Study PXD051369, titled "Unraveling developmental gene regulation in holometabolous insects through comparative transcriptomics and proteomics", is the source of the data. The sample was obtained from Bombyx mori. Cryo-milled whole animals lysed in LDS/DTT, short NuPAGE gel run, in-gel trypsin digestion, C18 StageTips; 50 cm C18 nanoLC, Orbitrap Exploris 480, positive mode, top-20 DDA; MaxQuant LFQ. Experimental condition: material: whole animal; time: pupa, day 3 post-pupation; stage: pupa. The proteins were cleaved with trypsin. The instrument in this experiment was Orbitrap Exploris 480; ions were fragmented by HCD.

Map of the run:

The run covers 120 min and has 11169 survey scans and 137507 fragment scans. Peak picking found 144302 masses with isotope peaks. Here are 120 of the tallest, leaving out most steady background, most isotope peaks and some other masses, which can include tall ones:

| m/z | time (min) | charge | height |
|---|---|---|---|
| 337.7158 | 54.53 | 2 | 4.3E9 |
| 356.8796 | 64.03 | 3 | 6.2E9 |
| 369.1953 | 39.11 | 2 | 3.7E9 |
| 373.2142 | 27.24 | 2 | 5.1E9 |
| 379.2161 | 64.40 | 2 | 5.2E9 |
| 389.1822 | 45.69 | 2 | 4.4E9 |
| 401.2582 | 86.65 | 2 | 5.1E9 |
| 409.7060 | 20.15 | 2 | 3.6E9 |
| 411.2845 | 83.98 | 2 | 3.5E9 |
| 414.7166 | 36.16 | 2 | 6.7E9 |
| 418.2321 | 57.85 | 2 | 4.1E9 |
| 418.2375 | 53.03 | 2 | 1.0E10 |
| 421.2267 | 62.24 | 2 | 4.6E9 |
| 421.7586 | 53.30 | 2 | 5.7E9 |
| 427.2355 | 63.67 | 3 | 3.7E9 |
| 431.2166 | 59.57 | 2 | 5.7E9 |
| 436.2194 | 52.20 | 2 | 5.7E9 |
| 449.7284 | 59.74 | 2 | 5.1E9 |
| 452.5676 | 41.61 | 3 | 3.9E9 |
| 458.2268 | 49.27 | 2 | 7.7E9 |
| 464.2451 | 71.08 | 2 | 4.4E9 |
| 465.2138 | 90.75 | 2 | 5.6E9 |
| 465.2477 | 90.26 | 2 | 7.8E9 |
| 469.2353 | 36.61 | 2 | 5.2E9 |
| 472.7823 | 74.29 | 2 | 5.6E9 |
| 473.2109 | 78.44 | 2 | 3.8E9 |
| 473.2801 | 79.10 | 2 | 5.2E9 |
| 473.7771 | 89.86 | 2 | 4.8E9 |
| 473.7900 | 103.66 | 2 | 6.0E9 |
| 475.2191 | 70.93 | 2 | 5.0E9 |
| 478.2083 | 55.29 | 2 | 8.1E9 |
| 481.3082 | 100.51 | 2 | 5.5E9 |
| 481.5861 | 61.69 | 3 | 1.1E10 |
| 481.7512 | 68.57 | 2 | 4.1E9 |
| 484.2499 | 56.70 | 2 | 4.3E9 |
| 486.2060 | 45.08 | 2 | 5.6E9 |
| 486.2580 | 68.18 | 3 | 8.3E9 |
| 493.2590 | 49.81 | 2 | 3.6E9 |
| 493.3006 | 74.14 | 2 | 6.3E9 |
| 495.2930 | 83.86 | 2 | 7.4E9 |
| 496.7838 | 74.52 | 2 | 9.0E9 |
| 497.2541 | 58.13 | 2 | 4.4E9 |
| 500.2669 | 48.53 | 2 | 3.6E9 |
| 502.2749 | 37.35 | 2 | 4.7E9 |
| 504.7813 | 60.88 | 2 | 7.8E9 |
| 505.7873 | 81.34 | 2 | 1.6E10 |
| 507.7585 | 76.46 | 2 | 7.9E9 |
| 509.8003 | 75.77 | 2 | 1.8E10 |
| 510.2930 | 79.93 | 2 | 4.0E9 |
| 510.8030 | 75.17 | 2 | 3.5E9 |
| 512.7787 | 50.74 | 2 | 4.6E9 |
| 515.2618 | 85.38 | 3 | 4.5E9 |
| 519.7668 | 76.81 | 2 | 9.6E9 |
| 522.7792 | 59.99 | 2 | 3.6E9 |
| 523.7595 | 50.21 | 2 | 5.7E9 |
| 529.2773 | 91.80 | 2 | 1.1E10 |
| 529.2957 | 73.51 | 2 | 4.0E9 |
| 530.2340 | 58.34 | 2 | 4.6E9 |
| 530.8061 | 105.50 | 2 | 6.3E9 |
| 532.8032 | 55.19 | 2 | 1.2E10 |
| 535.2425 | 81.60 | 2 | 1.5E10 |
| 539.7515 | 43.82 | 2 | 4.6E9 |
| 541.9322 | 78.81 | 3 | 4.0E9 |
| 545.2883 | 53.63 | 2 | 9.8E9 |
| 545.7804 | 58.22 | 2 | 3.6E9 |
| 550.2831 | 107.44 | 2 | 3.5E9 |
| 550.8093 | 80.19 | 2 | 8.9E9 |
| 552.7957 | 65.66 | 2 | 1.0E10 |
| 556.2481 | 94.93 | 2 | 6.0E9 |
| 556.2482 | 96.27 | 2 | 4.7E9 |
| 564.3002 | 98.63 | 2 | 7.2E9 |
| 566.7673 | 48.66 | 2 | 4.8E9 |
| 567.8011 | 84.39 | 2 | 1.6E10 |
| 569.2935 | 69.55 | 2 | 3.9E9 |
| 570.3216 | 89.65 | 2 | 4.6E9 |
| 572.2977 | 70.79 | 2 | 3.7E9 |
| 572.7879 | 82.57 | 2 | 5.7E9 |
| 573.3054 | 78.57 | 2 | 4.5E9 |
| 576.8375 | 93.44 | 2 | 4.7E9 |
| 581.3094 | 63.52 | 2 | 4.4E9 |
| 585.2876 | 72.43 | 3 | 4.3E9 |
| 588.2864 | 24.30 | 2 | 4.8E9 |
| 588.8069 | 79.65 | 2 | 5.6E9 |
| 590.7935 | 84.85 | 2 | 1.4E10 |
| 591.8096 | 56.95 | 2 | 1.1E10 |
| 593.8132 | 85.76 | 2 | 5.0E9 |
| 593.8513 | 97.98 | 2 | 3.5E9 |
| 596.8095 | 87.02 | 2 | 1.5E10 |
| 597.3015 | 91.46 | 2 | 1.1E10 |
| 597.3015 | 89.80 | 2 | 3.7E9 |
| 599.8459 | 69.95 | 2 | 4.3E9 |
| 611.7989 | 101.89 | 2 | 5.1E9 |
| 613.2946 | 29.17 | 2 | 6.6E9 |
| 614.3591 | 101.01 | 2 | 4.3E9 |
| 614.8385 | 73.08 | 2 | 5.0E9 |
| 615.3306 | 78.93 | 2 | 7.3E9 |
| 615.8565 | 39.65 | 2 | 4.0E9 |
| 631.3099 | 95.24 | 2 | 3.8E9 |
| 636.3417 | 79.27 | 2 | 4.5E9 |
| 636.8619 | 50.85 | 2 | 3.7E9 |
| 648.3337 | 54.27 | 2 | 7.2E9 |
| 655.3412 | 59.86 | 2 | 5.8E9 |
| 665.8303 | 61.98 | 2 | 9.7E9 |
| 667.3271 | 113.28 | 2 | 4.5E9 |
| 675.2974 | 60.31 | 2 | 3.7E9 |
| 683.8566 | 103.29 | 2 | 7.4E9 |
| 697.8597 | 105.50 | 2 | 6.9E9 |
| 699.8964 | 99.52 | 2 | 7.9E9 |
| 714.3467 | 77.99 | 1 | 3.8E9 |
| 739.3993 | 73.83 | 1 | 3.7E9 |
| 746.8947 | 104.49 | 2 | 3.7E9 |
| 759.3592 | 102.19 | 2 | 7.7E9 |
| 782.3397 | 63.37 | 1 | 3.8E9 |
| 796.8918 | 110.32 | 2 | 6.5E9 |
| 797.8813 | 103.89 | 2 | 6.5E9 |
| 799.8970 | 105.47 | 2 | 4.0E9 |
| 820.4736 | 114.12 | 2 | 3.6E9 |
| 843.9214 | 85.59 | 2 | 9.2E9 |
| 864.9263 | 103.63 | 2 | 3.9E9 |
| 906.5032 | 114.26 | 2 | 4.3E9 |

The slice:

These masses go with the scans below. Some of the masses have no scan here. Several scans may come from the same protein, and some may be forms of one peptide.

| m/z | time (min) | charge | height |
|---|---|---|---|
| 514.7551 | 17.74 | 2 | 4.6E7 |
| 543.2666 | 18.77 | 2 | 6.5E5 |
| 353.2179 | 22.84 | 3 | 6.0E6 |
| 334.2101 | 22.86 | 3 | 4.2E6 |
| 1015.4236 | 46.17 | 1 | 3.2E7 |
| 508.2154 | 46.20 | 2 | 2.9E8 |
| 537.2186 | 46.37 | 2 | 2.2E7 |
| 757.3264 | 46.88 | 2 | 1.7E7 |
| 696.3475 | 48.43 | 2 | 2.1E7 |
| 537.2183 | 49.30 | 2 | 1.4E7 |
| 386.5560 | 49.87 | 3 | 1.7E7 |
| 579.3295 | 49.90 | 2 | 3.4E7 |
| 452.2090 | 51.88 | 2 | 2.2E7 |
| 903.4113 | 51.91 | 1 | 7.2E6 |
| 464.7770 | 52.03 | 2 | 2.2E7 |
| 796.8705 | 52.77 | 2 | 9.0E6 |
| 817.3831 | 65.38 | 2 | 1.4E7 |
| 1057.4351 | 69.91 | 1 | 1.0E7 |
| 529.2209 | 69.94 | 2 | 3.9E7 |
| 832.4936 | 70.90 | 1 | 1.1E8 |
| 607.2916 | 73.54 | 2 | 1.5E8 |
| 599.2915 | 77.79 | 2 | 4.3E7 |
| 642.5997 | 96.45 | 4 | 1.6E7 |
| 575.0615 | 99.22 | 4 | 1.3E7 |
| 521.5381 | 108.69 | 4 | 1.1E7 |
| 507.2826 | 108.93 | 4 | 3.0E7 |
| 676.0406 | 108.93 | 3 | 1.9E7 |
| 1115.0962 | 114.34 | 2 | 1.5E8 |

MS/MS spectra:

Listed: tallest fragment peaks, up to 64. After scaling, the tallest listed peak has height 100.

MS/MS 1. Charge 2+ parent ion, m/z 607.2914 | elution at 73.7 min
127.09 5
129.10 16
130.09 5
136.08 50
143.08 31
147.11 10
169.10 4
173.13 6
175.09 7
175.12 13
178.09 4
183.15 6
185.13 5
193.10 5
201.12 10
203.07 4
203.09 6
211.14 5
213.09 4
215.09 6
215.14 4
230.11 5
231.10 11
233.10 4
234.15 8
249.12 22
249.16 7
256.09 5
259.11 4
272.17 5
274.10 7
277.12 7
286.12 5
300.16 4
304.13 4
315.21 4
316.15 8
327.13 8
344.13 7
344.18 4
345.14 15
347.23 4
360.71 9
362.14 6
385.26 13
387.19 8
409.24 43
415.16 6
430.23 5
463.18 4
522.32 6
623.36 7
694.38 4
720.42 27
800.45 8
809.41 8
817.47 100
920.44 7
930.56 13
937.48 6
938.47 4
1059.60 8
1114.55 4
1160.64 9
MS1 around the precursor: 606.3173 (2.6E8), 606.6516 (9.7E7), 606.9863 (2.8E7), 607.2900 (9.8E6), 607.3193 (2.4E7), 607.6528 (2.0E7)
Assignments: 129.10: y1-H2O+; 130.09: y1-NH3+; 136.08: imm Y; 147.11: y1+; 234.15: y2+; 249.12: a2+; 259.11: b2-H2O+; 277.12: b2+; 347.23: y3+; 463.18: internal DAFE; 694.38: y6+; 809.41: y7+; 920.44: y8-NH3+
Rank 1: (+42.01)-AYQDAFEISK
Conf.: 65%
Other contenders: -
From: 14-3-3 protein zeta (14-3-3zeta, Q2F637), if the peptide is right

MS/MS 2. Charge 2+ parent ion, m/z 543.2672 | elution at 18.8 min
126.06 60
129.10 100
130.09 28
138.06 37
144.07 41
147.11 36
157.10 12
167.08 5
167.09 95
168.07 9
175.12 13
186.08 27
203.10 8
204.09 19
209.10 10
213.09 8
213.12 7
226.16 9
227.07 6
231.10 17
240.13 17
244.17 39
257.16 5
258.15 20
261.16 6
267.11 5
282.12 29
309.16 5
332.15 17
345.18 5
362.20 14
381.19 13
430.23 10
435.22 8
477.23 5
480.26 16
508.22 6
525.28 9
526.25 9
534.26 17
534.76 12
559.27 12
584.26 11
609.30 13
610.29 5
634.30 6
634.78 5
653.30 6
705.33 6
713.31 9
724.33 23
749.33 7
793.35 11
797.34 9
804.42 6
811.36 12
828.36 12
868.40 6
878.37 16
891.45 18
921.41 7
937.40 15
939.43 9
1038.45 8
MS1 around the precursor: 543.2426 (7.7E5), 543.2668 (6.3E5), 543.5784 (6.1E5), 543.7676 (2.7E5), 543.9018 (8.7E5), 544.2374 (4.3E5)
Assignments: 129.10: y1-H2O+; 130.09: y1-NH3+; 147.11: y1+; 167.09: a1+; 257.16: y2-H2O+; 258.15: y2-NH3+; 282.12: b2+; 345.18: y3-NH3+; 362.20: y3+; 381.19: b3+; 477.23: y4+; 480.26: b4+; 534.26: parent-H2O++; 534.76: parent-NH3++; 609.30: b5+; 724.33: b6+; 793.35: b7-H2O+; 804.42: y7+; 811.36: b7+; 891.45: y8+; 921.41: b8-H2O+; 939.43: b8+
Rank 1: H(+57.02)SVVEDSQK
Conf.: 80%
Other contenders: (+57.02)-HSVVEDSQK (prob. 10%)
From: 14-3-3 protein zeta (14-3-3zeta, Q2F637)

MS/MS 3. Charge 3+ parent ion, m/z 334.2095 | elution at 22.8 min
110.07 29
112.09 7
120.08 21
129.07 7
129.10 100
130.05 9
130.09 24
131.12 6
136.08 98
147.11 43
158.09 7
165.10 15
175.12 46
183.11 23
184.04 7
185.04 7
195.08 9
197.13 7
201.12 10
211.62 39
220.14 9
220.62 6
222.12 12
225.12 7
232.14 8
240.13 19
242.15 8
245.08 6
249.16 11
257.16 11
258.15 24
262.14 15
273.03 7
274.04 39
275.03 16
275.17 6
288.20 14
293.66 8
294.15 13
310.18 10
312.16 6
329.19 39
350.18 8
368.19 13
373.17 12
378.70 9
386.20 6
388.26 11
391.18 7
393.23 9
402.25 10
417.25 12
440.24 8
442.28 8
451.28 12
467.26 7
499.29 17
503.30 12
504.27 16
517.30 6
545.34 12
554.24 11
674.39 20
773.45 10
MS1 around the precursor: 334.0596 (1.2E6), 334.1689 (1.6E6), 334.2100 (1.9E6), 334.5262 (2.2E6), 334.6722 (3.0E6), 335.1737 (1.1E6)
Assignments: 112.09: imm R-NH3; 158.09: y1-NH3+; 175.12: y1+; 288.20: y2+; 417.25: y3+; 442.28: y7-H2O++; 451.28: y7++; 545.34: y4+; 674.39: y5+; 773.45: y6+
Rank 1: VKVEKELR
Conf.: 90%
Other contenders: -
From: 14-3-3 protein zeta (14-3-3zeta, Q2F637)

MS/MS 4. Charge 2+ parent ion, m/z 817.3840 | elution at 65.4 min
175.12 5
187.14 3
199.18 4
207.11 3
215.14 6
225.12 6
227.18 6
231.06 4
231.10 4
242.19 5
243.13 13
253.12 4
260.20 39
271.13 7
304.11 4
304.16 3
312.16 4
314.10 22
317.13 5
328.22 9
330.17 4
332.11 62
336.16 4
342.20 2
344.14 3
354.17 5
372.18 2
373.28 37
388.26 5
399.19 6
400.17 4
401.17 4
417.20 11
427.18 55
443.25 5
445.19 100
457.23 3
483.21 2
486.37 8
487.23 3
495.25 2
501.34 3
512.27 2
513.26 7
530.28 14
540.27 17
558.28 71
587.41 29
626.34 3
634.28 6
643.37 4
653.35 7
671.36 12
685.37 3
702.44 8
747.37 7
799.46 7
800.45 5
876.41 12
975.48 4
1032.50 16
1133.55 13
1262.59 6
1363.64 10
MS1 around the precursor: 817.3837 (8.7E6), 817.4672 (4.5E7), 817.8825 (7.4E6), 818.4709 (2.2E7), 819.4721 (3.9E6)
Assignments: 175.12: y1+; 243.13: a2+; 253.12: b2-H2O+; 271.13: b2+; 304.16: y2+; 312.16: internal VTE-H2O; 330.17: internal VTE; 342.20: internal VEL; 354.17: b3-H2O+; 372.18: b3+; 483.21: b4-H2O+; 634.28: y5+; 747.37: y6+; 876.41: y7+; 975.48: y8+; 1032.50: y9+; 1133.55: y10+; 1262.59: y11+; 1363.64: y12+
Rank 1: (+42.01)-EVTETGVELSNEER
Conf.: 65%
Other contenders: -
From: 14-3-3 protein zeta (14-3-3zeta, Q2F637), if the peptide is right

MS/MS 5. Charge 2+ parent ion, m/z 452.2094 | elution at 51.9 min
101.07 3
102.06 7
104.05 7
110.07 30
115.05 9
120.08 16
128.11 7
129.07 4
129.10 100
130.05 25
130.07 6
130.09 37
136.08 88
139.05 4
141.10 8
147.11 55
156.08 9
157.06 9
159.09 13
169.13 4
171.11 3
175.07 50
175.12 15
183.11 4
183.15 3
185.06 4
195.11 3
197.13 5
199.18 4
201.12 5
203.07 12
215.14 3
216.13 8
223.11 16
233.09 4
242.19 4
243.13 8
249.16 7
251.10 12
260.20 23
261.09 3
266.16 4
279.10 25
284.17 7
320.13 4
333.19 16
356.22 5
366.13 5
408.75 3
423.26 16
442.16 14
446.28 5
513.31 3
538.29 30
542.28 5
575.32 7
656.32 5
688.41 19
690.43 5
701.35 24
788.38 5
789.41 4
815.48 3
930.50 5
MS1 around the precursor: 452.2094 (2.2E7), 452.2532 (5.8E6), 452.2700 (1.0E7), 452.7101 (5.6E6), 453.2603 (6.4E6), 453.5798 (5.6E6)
Assignments: 129.10: y1-H2O+; 130.09: y1-NH3+; 136.08: imm Y; 147.11: y1+; 175.07: a2+; 185.06: b2-H2O+; 203.07: b2+; 223.11: internal SY-CO; 233.09: internal SY-H2O; 242.19: y2-H2O+; 251.10: internal SY; 260.20: y2+; 279.10: internal YD; 366.13: b3+; 423.26: y3+; 442.16: internal YDY; 538.29: y4+; 701.35: y5+; 788.38: y6+
Rank 1: DSYDYLK
Conf.: 99%
Other contenders: -
From: Vacuolar protein sorting-associated protein 29 (733048, A0A8R2HT71)

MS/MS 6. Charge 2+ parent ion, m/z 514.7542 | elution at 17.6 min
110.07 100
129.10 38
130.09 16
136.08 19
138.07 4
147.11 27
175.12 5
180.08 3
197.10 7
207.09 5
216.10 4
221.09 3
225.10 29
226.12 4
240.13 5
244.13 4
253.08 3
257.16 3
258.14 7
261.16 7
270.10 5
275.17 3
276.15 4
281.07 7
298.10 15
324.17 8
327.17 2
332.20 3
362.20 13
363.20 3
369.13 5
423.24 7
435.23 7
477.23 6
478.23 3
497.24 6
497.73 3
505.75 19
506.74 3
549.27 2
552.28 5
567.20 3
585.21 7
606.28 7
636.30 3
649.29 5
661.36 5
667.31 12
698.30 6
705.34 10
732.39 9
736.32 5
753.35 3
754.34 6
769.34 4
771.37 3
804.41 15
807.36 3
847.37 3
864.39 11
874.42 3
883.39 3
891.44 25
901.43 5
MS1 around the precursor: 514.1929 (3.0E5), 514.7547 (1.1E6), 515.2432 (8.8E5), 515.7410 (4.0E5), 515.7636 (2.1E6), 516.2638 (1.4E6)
Assignments: 110.07: imm H; 129.10: y1-H2O+; 130.09: y1-NH3+; 147.11: y1+; 197.10: a2+; 207.09: b2-H2O+; 216.10: internal SQ; 225.10: b2+; 257.16: y2-H2O+; 258.14: y2-NH3+; 275.17: y2+; 324.17: b3+; 362.20: y3+; 423.24: b4+; 477.23: y4+; 505.75: parent-H2O++; 552.28: b5+; 606.28: y5+; 649.29: b6-H2O+; 667.31: b6+; 705.34: y6+; 736.32: b7-H2O+; 754.34: b7+; 804.41: y7+; 864.39: b8-H2O+; 874.42: y8-NH3+; 891.44: y8+
Rank 1: HSVVEDSQK
Conf.: 99%
Other contenders: -
From: 14-3-3 protein zeta (14-3-3zeta, Q2F637)

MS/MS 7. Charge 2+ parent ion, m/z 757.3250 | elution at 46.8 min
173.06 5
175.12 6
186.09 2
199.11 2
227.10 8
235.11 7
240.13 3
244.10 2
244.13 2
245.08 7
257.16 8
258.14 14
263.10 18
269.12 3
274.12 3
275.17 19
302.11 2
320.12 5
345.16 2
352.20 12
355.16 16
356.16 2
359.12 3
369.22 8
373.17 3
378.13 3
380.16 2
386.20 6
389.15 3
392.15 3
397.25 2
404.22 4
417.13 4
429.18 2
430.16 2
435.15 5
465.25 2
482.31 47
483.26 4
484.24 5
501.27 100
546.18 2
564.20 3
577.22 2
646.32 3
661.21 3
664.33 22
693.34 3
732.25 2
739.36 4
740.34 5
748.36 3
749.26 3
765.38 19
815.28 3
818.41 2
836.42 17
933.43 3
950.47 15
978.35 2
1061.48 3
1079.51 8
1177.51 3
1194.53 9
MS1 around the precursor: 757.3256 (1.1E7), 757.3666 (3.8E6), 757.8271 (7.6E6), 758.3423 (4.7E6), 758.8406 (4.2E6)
Assignments: 173.06: b2+; 186.09: internal NA; 199.11: internal PE-CO; 227.10: internal PE; 235.11: internal DF-CO; 245.08: internal DE; 257.16: y2-H2O+; 258.14: y2-NH3+; 263.10: internal DF; 275.17: y2+; 302.11: b3-H2O+; 320.12: b3+; 355.16: internal PEQ; 359.12: internal DEN; 378.13: internal DFD; 386.20: y3-H2O+; 392.15: internal FDE; 404.22: y3+; 435.15: b4+; 483.26: y4-H2O+; 484.24: y4-NH3+; 501.27: y4+; 546.18: b5-H2O+; 564.20: b5+; 646.32: y5-H2O+; 661.21: b6-NH3+; 664.33: y5+; 732.25: b7-NH3+; 765.38: y6+; 818.41: y7-H2O+; 836.42: y7+; 933.43: y8-NH3+; 950.47: y8+; 1079.51: y9+; 1177.51: y10-NH3+; 1194.53: y10+
Rank 1: GDFDENATYPEQK
Conf.: 99%
Other contenders: -
From: Vacuolar protein sorting-associated protein 29 (733048, A0A8R2HT71)

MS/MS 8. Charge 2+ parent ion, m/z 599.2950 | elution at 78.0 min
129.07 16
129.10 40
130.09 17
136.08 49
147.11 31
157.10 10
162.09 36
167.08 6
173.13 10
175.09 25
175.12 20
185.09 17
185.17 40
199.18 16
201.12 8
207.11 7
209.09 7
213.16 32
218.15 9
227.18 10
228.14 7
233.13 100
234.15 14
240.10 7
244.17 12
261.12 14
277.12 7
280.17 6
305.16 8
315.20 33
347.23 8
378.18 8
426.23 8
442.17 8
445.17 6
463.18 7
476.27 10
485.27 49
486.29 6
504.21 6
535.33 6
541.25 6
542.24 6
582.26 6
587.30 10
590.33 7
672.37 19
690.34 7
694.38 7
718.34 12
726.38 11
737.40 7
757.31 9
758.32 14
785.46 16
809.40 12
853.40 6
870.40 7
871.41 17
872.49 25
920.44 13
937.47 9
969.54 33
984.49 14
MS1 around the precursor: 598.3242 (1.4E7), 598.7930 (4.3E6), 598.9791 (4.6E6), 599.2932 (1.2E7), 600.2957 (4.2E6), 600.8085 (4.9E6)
Assignments: 129.10: y1-H2O+; 130.09: y1-NH3+; 136.08: imm Y; 147.11: y1+; 233.13: a2+; 234.15: y2+; 261.12: b2+; 347.23: y3+; 463.18: internal DAFE; 476.27: y4+; 504.21: b4+; 694.38: y6+; 809.40: y7+; 920.44: y8-NH3+; 937.47: y8+
Rank 1: (+26.02)-AYQDAFEISK
Conf.: 85%
Other contenders: -
From: 14-3-3 protein zeta (14-3-3zeta, Q2F637)

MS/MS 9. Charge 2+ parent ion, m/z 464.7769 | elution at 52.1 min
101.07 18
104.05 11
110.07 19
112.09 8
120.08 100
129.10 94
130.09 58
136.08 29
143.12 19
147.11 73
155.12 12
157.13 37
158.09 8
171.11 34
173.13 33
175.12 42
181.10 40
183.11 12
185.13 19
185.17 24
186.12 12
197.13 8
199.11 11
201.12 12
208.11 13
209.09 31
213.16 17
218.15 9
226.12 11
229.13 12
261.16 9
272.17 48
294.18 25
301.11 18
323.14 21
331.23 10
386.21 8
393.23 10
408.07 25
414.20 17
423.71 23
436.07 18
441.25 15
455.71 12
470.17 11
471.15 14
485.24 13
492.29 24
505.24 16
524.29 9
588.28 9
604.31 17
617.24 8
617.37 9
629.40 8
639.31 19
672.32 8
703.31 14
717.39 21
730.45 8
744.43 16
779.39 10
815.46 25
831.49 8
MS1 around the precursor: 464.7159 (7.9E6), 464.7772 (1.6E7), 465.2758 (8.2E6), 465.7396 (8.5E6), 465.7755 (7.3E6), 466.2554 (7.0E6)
Assignments: 129.10: y1-H2O+; 130.09: y1-NH3+; 147.11: y1+; 157.13: a2+; 185.13: b2+; 201.12: y2-NH3+; 218.15: y2+; 301.11: internal DAN; 331.23: y3+; 414.20: internal DANL; 485.24: b5+; 629.40: y6+; 744.43: y7+; 815.46: y8+
Rank 1: IADANLIAK
Conf.: 99%
Other contenders: -
From: Protein BUD31 homolog (692813, Q2F698)

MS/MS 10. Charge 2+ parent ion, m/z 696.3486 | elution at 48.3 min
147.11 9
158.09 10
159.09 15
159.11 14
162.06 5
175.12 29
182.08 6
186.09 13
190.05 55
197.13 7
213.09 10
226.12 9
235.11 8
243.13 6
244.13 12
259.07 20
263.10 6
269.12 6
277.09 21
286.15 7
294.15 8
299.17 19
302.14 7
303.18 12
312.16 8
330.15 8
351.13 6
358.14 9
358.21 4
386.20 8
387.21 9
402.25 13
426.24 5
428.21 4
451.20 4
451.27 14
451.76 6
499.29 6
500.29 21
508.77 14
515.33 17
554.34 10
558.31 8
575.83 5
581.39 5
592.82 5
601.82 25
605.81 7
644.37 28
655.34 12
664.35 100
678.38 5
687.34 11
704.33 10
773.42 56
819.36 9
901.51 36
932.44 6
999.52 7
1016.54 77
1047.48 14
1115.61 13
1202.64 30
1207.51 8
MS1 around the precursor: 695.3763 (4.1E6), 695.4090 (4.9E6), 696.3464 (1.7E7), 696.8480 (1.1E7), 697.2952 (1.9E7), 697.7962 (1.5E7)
Assignments: 158.09: y1-NH3+; 162.06: a1+; 175.12: y1+; 190.05: b1+; 213.09: b2-CH4SO+; 243.13: internal EL; 244.13: internal DK; 259.07: b2-H2O+; 277.09: b2+; 286.15: y2-NH3+; 302.14: internal SVD; 303.18: y2+; 312.16: b3-CH4SO+; 358.14: b3-H2O+; 387.21: y6++; 402.25: y3+; 508.77: y8++; 515.33: y4+; 558.31: y9++; 592.82: y10-H2O++; 601.82: y10++; 644.37: y5+; 664.35: parent-CH4SO++; 687.34: parent-H2O++; 773.42: y6+; 901.51: y7+; 999.52: y8-NH3+; 1016.54: y8+; 1115.61: y9+; 1202.64: y10+
Rank 1: (+42.01)-M(+15.99)SVDKEELVQR
Conf.: 99%
Other contenders: -
From: 14-3-3 protein zeta (14-3-3zeta, Q2F637)
Likely co-fragmented peptide: WC(+57.02)DLDAQTNDR [z=2] - 704.33: y6+; 819.36: y7+; 932.44: y8+; 1047.48: y9+; 1207.51: y10+

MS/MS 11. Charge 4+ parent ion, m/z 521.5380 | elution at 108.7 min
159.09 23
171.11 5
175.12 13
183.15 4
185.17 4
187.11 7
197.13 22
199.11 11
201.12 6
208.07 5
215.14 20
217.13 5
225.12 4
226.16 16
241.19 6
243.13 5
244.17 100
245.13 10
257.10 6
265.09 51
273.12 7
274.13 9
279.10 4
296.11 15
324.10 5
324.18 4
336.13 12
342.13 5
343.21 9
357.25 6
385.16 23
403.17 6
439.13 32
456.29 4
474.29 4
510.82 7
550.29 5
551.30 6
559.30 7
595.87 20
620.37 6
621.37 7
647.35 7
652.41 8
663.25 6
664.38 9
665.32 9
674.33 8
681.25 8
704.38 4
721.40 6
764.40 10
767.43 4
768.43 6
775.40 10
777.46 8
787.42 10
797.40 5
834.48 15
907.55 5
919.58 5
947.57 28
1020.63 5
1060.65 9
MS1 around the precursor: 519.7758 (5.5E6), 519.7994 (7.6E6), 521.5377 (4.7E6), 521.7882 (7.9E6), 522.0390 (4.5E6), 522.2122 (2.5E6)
Assignments: 215.14: a2+; 225.12: b2-H2O+; 226.16: y2-H2O+; 243.13: b2+; 244.17: y2+; 357.25: y3+; 385.16: b3-H2O+; 403.17: b3+; 439.13: internal C(+57.02)YD; 510.82: y8++; 551.30: internal LDK(+57.02)H; 595.87: y10++; 652.41: y11++; 663.25: b5-H2O+; 681.25: b5+; 907.55: y7+; 1020.63: y8+
Rank 1: EIC(+57.02)YDVLGLLDK(+57.02)HLIPK
Conf.: 40%
Other contenders: EIC(+57.02)YDVLGLLDKH(+57.02)LIPK (prob. 30%)
From: 14-3-3 protein zeta (14-3-3zeta, Q2F637), if the peptide is right

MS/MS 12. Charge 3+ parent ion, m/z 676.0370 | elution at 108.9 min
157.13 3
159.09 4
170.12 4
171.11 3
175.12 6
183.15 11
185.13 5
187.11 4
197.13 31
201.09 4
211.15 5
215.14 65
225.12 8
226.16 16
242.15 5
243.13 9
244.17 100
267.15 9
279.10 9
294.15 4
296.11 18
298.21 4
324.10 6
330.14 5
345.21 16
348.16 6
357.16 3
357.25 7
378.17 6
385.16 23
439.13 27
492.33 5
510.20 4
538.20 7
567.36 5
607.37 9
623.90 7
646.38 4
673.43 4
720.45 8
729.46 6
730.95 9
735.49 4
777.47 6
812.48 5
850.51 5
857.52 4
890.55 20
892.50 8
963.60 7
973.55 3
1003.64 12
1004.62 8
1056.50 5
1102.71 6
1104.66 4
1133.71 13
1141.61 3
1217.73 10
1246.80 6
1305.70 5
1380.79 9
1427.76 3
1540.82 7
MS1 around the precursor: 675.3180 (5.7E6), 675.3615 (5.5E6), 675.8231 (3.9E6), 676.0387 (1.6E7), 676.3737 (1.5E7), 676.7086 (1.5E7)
Assignments: 171.11: internal LG; 183.15: internal IP-CO; 211.15: internal IP; 215.14: a2+; 225.12: b2-H2O+; 226.16: y2-H2O+; 243.13: b2+; 244.17: y2+; 279.10: internal YD; 296.11: internal C(+57.02)Y-CO; 324.10: internal C(+57.02)Y; 357.25: y3+; 378.17: internal YDV; 385.16: b3-H2O+; 439.13: internal C(+57.02)YD; 492.33: internal KHLI; 538.20: internal C(+57.02)YDV; 567.36: y10++; 623.90: y11++; 673.43: y12++; 730.95: y13++; 735.49: y6+; 812.48: y14++; 850.51: y7+; 892.50: y15++; 963.60: y8+; 1133.71: y10+; 1246.80: y11+
Rank 1: EIC(+57.02)YDVLGLLDKHLIPK
Conf.: 90%
Other contenders: -
From: 14-3-3 protein zeta (14-3-3zeta, Q2F637)

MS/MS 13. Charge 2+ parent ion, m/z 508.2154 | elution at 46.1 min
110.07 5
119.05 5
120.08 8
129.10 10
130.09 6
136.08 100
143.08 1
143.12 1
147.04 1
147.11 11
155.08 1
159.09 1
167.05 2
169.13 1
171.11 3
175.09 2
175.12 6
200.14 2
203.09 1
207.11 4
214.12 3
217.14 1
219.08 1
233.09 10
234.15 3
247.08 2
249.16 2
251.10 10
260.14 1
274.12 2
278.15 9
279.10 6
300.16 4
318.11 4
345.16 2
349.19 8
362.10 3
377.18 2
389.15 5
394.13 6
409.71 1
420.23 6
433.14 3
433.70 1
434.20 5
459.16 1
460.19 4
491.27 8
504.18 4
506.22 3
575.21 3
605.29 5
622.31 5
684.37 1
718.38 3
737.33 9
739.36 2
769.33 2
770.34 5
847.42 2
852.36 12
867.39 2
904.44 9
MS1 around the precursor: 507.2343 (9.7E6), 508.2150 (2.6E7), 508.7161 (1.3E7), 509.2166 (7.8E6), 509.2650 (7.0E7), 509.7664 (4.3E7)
Assignments: 129.10: y1-H2O+; 130.09: y1-NH3+; 136.08: imm Y; 143.08: internal AA; 147.11: y1+; 175.09: internal MA-CO; 203.09: internal MA; 214.12: internal AAA; 219.08: internal DM-CO; 247.08: internal DM; 251.10: a2+; 260.14: y2-H2O+; 274.12: internal MAA; 278.15: y2+; 279.10: b2+; 318.11: internal DMA; 345.16: internal MAAA; 349.19: y3+; 362.10: internal DDM; 389.15: internal DMAA; 394.13: b3+; 420.23: y4+; 491.27: y5+; 622.31: y6+; 737.33: y7+; 852.36: y8+
Rank 1: YDDMAAAMK
Conf.: 99%
Other contenders: -
From: 14-3-3 protein zeta (14-3-3zeta, Q2F637)

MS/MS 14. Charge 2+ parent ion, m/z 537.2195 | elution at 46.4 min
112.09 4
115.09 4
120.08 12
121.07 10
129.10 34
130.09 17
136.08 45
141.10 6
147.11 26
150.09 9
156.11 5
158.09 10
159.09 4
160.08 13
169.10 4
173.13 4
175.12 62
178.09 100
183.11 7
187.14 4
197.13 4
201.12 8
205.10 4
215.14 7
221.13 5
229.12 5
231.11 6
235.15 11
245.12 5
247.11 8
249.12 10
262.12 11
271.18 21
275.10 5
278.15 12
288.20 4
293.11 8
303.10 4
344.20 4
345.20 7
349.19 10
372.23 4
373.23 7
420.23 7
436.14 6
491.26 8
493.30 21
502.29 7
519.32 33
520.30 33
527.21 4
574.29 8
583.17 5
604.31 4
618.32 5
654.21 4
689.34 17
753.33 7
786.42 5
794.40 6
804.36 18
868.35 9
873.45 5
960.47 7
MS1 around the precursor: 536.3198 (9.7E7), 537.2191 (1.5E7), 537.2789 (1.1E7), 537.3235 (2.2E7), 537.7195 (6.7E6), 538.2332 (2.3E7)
Against scan 13, this peptide measures about 58.01 Da heavier. The peaks in common include scan 13's y1+, y2+, y3+, y4+ and y5+.
Assignments: 129.10: y1-H2O+; 130.09: y1-NH3+; 136.08: imm Y; 147.11: y1+; 178.09: a1+; 278.15: y2+; 293.11: a2+; 303.10: b2-H2O+; 349.19: y3+; 420.23: y4+; 436.14: b3+; 491.26: y5+; 583.17: b4+; 654.21: b5+; 689.34: y7-CH4SO+; 753.33: y7+; 804.36: y8-CH4SO+; 868.35: y8+
Rank 1: (+42.01)-YDDM(+15.99)AAAMK
Conf.: 90%
Other contenders: -
From: 14-3-3 protein zeta (14-3-3zeta, Q2F637)

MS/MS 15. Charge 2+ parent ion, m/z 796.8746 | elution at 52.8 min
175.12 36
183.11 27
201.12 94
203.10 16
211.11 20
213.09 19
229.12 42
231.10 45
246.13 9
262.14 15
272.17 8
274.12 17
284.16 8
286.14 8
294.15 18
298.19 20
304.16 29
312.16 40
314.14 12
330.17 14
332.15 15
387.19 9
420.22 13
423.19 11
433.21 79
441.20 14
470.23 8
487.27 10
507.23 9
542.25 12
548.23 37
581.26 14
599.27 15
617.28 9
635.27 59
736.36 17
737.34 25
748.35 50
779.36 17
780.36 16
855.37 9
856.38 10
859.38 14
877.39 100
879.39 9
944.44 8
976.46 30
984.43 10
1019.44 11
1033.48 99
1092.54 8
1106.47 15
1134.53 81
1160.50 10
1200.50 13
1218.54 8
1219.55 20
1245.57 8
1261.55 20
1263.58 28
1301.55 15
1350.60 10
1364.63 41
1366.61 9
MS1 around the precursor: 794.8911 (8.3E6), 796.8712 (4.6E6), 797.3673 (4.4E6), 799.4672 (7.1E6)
Assignments: 175.12: y1+; 201.12: a2+; 203.10: internal TE-CO; 211.11: b2-H2O+; 213.09: internal TE-H2O; 229.12: b2+; 231.10: internal TE; 286.14: internal GVE; 304.16: y2+; 312.16: b3-H2O+; 314.14: internal TET-H2O; 330.17: b3+; 332.15: internal TET; 387.19: internal ETGV; 433.21: y3+; 441.20: b4-H2O+; 542.25: b5-H2O+; 548.23: y4+; 599.27: b6-H2O+; 617.28: b6+; 635.27: y5+; 748.35: y6+; 859.38: y7-H2O+; 877.39: y7+; 976.46: y8+; 1033.48: y9+; 1134.53: y10+; 1245.57: y11-H2O+; 1263.58: y11+; 1364.63: y12+
Rank 1: EVTETGVELSN(+0.98)EER
Conf.: 90%
Other contenders: -
From: 14-3-3 protein zeta (14-3-3zeta, Q2F637)

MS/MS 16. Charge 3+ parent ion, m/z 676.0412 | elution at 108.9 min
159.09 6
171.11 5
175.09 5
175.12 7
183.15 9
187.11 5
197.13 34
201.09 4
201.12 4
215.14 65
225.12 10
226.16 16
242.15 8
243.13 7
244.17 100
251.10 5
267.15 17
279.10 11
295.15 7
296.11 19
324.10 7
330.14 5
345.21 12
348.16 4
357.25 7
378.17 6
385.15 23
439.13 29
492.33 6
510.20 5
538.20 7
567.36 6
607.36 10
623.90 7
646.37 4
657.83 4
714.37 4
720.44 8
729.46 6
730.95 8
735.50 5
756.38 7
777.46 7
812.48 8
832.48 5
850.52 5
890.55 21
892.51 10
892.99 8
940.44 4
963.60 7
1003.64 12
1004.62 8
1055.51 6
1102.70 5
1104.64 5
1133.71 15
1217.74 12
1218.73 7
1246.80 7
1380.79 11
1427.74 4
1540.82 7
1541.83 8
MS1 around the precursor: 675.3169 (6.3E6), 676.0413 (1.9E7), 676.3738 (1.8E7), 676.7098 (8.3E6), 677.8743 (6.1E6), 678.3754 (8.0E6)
The same precursor as scan 12 and at about the same time. The peaks in common include that scan's y8+, y10+, y10++, y11+, y11++, y13++, y14++ and y15++.
Assignments: 171.11: internal LG; 215.14: a2+; 225.12: b2-H2O+; 226.16: y2-H2O+; 243.13: b2+; 244.17: y2+; 251.10: internal YD-CO; 279.10: internal YD; 296.11: internal C(+57.02)Y-CO; 324.10: internal C(+57.02)Y; 357.25: y3+; 378.17: internal YDV; 385.15: b3-H2O+; 439.13: internal C(+57.02)YD; 492.33: internal KHLI; 538.20: internal C(+57.02)YDV; 567.36: y10++; 623.90: y11++; 730.95: y13++; 735.50: y6+; 812.48: y14++; 850.52: y7+; 892.51: y15++; 963.60: y8+; 1133.71: y10+; 1246.80: y11+
Rank 1: EIC(+57.02)YDVLGLLDKHLIPK
Conf.: 99%
Other contenders: -
From: 14-3-3 protein zeta (14-3-3zeta, Q2F637)

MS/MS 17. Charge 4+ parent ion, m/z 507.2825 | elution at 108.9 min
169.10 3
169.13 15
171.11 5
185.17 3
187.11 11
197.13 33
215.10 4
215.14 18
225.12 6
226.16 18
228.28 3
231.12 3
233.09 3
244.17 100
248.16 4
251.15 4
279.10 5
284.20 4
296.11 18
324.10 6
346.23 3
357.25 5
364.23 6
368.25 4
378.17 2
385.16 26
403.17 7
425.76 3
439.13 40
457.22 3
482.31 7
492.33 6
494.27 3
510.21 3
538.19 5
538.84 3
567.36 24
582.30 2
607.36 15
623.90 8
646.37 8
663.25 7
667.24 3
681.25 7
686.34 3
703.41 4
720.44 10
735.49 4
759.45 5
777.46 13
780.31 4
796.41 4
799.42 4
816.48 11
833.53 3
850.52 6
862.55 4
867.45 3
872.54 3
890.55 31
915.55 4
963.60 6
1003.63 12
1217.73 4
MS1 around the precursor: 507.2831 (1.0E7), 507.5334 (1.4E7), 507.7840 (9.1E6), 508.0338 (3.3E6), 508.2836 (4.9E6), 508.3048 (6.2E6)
Same neutral mass as scan 16, in a different charge state and at about the same time. Recurring here: that scan's y2+, y3+, y6+, y7+, y8+, y10++ and y11++.
Assignments: 171.11: internal LG; 187.11: internal DV-CO; 215.10: internal DV; 215.14: a2+; 225.12: b2-H2O+; 226.16: y2-H2O+; 244.17: y2+; 251.15: internal HL; 284.20: internal LGL; 296.11: internal C(+57.02)Y-CO; 324.10: internal C(+57.02)Y; 357.25: y3+; 364.23: internal HLI; 368.25: y6++; 378.17: internal YDV; 385.16: b3-H2O+; 403.17: b3+; 425.76: y7++; 439.13: internal C(+57.02)YD; 482.31: y8++; 492.33: internal KHLI; 494.27: internal LDKH; 538.19: internal C(+57.02)YDV; 538.84: y9++; 567.36: y10++; 623.90: y11++; 663.25: b5-H2O+; 681.25: b5+; 735.49: y6+; 780.31: b6+; 850.52: y7+; 963.60: y8+
Rank 1: EIC(+57.02)YDVLGLLDKHLIPK
Conf.: 99%
Other contenders: -
From: 14-3-3 protein zeta (14-3-3zeta, Q2F637)

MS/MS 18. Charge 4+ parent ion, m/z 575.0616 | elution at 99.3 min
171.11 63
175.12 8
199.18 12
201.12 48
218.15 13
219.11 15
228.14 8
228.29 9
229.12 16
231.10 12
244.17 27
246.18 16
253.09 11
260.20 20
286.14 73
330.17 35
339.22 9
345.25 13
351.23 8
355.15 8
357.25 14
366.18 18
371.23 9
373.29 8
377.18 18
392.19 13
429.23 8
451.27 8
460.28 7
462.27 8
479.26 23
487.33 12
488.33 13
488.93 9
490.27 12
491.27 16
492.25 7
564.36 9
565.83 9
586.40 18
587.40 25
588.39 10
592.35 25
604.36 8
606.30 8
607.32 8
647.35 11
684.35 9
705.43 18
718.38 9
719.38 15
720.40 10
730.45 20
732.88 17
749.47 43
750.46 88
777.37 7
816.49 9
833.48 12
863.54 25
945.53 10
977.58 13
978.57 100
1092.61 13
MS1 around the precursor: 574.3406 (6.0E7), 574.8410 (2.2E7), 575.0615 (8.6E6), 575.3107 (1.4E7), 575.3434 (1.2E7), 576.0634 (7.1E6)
Assignments: none
Rank 1: unknown

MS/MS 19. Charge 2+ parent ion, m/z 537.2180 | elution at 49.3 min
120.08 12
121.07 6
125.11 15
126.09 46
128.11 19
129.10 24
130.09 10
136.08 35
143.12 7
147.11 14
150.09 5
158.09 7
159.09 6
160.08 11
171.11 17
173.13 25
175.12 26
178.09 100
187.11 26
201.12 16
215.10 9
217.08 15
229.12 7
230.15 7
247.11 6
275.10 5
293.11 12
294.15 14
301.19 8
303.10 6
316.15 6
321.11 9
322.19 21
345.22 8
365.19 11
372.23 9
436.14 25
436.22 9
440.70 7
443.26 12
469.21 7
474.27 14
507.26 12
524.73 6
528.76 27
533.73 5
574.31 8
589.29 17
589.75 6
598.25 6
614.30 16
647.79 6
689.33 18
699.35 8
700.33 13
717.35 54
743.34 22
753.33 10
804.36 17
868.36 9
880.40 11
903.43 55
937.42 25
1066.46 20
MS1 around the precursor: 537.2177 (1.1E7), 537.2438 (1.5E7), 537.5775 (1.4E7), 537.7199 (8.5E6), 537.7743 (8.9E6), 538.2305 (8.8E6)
Same precursor as scan 14, but 3 min later. A modification may sit on another residue here, which would move the fragments between the two sites. Recurring here: that scan's b3+, y1+, y7+ and y8+.
Assignments: 129.10: y1-H2O+; 130.09: y1-NH3+; 136.08: imm Y; 147.11: y1+; 178.09: a1+; 230.15: y2-CH4SO+; 293.11: a2+; 294.15: y2+; 301.19: y3-CH4SO+; 303.10: b2-H2O+; 321.11: b2+; 365.19: y3+; 372.23: y4-CH4SO+; 436.14: b3+; 436.22: y4+; 443.26: y5-CH4SO+; 507.26: y5+; 574.31: y6-CH4SO+; 689.33: y7-CH4SO+; 753.33: y7+; 804.36: y8-CH4SO+; 868.36: y8+
Rank 1: (+42.01)-YDDMAAAM(+15.99)K
Conf.: 85%
Other contenders: -
From: 14-3-3 protein zeta (14-3-3zeta, Q2F637)

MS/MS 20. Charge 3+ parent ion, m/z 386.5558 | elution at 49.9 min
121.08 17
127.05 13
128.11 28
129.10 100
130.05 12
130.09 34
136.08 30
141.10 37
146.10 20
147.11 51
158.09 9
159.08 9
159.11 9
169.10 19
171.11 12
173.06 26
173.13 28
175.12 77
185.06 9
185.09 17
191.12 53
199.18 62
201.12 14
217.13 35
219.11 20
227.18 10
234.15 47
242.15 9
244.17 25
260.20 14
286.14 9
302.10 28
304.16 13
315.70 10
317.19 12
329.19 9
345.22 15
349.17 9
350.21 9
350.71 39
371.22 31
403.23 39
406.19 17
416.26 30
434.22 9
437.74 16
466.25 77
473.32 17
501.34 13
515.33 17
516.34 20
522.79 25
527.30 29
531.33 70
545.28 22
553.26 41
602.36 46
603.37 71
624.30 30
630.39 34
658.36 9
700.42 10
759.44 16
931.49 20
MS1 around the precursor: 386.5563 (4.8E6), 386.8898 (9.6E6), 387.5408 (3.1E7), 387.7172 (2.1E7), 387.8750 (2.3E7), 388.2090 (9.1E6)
Assignments: 158.09: y1-NH3+; 175.12: y1+; 199.18: a2+; 227.18: b2+; 286.14: internal LGD; 302.10: internal GDE; 304.16: y2+; 315.70: y5++; 371.22: y6-H2O++; 403.23: y3+; 437.74: y7++; 466.25: y8++; 522.79: y9++; 531.33: y4+; 630.39: y5+; 759.44: y6+; 931.49: y8+
Rank 1: LLGDEVKVER
Conf.: 99%
Other contenders: -
From: Vacuolar protein sorting-associated protein 29 (733048, A0A8R2HT71)

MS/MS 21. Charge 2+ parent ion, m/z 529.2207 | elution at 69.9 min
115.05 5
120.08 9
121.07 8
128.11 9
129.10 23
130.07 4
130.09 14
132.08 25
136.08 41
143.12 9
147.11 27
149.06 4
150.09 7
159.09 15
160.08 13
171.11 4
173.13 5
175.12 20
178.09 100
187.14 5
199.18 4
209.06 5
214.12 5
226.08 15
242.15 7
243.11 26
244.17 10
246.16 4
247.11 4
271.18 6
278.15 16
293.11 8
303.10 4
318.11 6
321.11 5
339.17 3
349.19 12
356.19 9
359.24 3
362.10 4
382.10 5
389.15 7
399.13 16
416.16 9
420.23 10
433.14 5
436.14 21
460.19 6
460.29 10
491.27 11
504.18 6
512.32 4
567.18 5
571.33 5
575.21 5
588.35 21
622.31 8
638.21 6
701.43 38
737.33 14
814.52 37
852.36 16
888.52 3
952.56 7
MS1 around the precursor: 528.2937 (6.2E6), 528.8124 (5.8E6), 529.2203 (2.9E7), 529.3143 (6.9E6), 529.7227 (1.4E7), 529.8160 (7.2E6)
Relative to scan 19, the neutral mass is about 15.99 Da lighter. Recurring here: that scan's b2+, b3+ and y1+. Shifted by that mass: that scan's y2+ to 278.15, y3+ to 349.19, y4+ to 420.23, y5+ to 491.27, y7+ to 737.33.
Assignments: 129.10: y1-H2O+; 130.09: y1-NH3+; 136.08: imm Y; 147.11: y1+; 178.09: a1+; 214.12: internal AAA; 278.15: y2+; 293.11: a2+; 303.10: b2-H2O+; 318.11: internal DMA; 321.11: b2+; 349.19: y3+; 362.10: internal DDM; 389.15: internal DMAA; 420.23: y4+; 433.14: internal DDMA; 436.14: b3+; 491.27: y5+; 567.18: b4+; 622.31: y6+; 638.21: b5+; 737.33: y7+; 852.36: y8+
Rank 1: (+42.01)-YDDMAAAMK
Conf.: 90%
Other contenders: -
From: 14-3-3 protein zeta (14-3-3zeta, Q2F637)

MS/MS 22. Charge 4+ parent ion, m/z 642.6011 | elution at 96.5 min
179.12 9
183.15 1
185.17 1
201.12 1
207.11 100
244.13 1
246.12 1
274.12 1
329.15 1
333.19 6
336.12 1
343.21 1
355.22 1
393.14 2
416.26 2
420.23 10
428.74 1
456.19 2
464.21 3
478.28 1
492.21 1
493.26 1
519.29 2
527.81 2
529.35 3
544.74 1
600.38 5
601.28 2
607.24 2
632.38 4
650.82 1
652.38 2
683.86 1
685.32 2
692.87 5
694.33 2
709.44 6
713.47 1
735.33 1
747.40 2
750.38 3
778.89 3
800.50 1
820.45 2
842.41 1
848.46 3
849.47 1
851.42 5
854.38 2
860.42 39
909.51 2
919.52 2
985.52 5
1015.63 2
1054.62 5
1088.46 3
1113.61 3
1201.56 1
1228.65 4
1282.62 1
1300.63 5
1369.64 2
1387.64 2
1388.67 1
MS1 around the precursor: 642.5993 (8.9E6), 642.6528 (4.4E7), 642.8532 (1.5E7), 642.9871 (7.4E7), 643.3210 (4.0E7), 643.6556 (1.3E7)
Assignments: 416.26: y3+; 420.23: b8-NH3++; 428.74: b8++; 478.28: b9++; 527.81: b10++; 529.35: y4+; 600.38: y5+; 713.47: y6+; 800.50: y7+; 1054.62: b10+
Rank 1: IGLIHGHQVVPWGDEESLALIQR
Conf.: 90%
Other contenders: -
From: Vacuolar protein sorting-associated protein 29 (733048, A0A8R2HT71)

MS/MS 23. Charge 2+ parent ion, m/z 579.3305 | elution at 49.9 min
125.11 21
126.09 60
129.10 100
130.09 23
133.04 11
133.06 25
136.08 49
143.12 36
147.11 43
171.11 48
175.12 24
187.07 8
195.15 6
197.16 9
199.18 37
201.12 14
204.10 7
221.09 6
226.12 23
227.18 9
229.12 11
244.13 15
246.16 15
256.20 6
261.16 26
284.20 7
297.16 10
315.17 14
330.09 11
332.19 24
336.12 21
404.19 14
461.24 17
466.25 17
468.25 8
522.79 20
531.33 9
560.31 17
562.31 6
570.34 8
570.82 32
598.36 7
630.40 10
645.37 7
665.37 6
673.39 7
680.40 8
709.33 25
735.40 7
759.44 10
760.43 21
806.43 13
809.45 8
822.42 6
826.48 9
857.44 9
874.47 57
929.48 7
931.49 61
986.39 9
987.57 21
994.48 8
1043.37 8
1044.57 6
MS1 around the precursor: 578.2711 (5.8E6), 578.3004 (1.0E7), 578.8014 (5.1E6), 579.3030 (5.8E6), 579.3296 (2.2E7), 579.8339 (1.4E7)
The same neutral mass as scan 20, at another charge and at about the same time. Shared peaks include that scan's b2+, y1+, y4+, y5+, y6+, y8+, y8++ and y9++.
Assignments: 175.12: y1+; 199.18: a2+; 227.18: b2+; 256.20: a3+; 284.20: b3+; 466.25: y8++; 522.79: y9++; 531.33: y4+; 570.82: parent-NH3++; 630.40: y5+; 759.44: y6+; 857.44: y7-NH3+; 874.47: y7+; 931.49: y8+; 1044.57: y9+
Rank 1: LLGDEVKVER
Conf.: 99%
Other contenders: -
From: Vacuolar protein sorting-associated protein 29 (733048, A0A8R2HT71)

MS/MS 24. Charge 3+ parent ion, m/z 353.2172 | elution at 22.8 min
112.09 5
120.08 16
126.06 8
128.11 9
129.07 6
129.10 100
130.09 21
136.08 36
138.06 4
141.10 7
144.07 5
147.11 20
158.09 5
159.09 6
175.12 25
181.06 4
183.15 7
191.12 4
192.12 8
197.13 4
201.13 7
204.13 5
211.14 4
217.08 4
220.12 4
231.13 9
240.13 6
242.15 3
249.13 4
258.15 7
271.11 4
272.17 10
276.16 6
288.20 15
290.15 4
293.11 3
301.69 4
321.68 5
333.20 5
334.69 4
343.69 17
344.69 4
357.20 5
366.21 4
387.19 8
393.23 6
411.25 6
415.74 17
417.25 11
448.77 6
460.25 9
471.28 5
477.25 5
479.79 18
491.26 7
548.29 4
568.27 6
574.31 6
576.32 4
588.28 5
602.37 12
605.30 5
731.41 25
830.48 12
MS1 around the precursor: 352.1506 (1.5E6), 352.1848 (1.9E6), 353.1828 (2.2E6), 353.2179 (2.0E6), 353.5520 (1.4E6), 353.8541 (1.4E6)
Compared with scan 3, this peptide measures about 57.02 Da heavier. Shared peaks include that scan's y1+, y2+ and y3+. Moved by the same mass, divided by the ion's charge: scan 3's y4+ to 602.37, y5+ to 731.41, y6+ to 830.48, y7++ to 479.79.
Assignments: 112.09: imm R-NH3; 158.09: y1-NH3+; 175.12: y1+; 211.14: b2-NH3+; 288.20: y2+; 301.69: y4++; 357.20: y5-H2O++; 366.21: y5++; 415.74: y6++; 417.25: y3+; 471.28: y7-NH3++; 479.79: y7++; 602.37: y4+; 731.41: y5+; 830.48: y6+
Rank 1: VKVEK(+57.02)ELR
Conf.: 75%
Other contenders: VKVRGELEK (prob. 5%)
From: 14-3-3 protein zeta (14-3-3zeta, Q2F637), if the peptide is right

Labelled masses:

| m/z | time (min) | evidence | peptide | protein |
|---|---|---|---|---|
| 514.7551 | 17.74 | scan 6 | HSVVEDSQK | 14-3-3zeta |
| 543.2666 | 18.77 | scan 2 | H(+57.02)SVVEDSQK (site uncertain) | 14-3-3zeta |
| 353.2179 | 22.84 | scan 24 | VKVEK(+57.02)ELR (uncertain) | 14-3-3zeta, if the peptide is right |
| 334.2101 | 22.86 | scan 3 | VKVEKELR | 14-3-3zeta |
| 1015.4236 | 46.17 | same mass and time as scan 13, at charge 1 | YDDMAAAMK | 14-3-3zeta |
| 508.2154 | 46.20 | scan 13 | YDDMAAAMK | 14-3-3zeta |
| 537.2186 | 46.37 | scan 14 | (+42.01)-YDDM(+15.99)AAAMK | 14-3-3zeta |
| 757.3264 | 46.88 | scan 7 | GDFDENATYPEQK | Vacuolar protein sorting-associated protein 29 (A0A8R2HT71) |
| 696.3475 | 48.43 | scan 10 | (+42.01)-M(+15.99)SVDKEELVQR | 14-3-3zeta |
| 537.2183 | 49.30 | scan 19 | (+42.01)-YDDMAAAM(+15.99)K | 14-3-3zeta |
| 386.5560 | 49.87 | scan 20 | LLGDEVKVER | Vacuolar protein sorting-associated protein 29 (A0A8R2HT71) |
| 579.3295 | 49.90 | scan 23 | LLGDEVKVER | Vacuolar protein sorting-associated protein 29 (A0A8R2HT71) |
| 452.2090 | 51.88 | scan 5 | DSYDYLK | Vacuolar protein sorting-associated protein 29 (A0A8R2HT71) |
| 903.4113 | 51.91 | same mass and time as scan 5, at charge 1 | DSYDYLK | Vacuolar protein sorting-associated protein 29 (A0A8R2HT71) |
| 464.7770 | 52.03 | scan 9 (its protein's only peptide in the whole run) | IADANLIAK | Protein BUD31 homolog (Q2F698) (rests on one peptide) |
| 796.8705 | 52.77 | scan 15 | EVTETGVELSN(+0.98)EER | 14-3-3zeta |
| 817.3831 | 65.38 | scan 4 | (+42.01)-EVTETGVELSNEER (uncertain) | 14-3-3zeta, if the peptide is right |
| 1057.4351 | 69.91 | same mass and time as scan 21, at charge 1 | (+42.01)-YDDMAAAMK | 14-3-3zeta |
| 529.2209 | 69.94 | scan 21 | (+42.01)-YDDMAAAMK | 14-3-3zeta |
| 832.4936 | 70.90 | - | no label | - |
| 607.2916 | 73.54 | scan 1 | (+42.01)-AYQDAFEISK (uncertain) | 14-3-3zeta, if the peptide is right |
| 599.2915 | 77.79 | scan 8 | (+26.02)-AYQDAFEISK | 14-3-3zeta |
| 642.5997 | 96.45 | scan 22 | IGLIHGHQVVPWGDEESLALIQR | Vacuolar protein sorting-associated protein 29 (A0A8R2HT71) |
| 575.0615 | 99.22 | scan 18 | no label | - |
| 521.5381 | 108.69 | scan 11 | EIC(+57.02)YDVLGLLDK(+57.02)HLIPK (only a guess) | 14-3-3zeta, if the peptide is right |
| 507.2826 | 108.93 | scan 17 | EIC(+57.02)YDVLGLLDKHLIPK | 14-3-3zeta |
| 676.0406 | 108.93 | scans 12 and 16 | EIC(+57.02)YDVLGLLDKHLIPK | 14-3-3zeta |
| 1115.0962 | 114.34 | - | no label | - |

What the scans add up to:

- Scans 2, 3, 6, 8, 10, 12, 13, 14, 15, 16, 17, 19 and 21: 7 peptides of 14-3-3 protein zeta (14-3-3zeta, Q2F637). These scans cover residues 1-11, 21-43, 86-110 and 141-159 of its 247 residues. Scans 1, 4, 11 and 24 may belong here too.
- Scans 5, 7, 20, 22 and 23: 4 peptides of Vacuolar protein sorting-associated protein 29 (733048, A0A8R2HT71). These scans cover residues 44-50, 61-73, 82-104 and 167-176 of its 182 residues.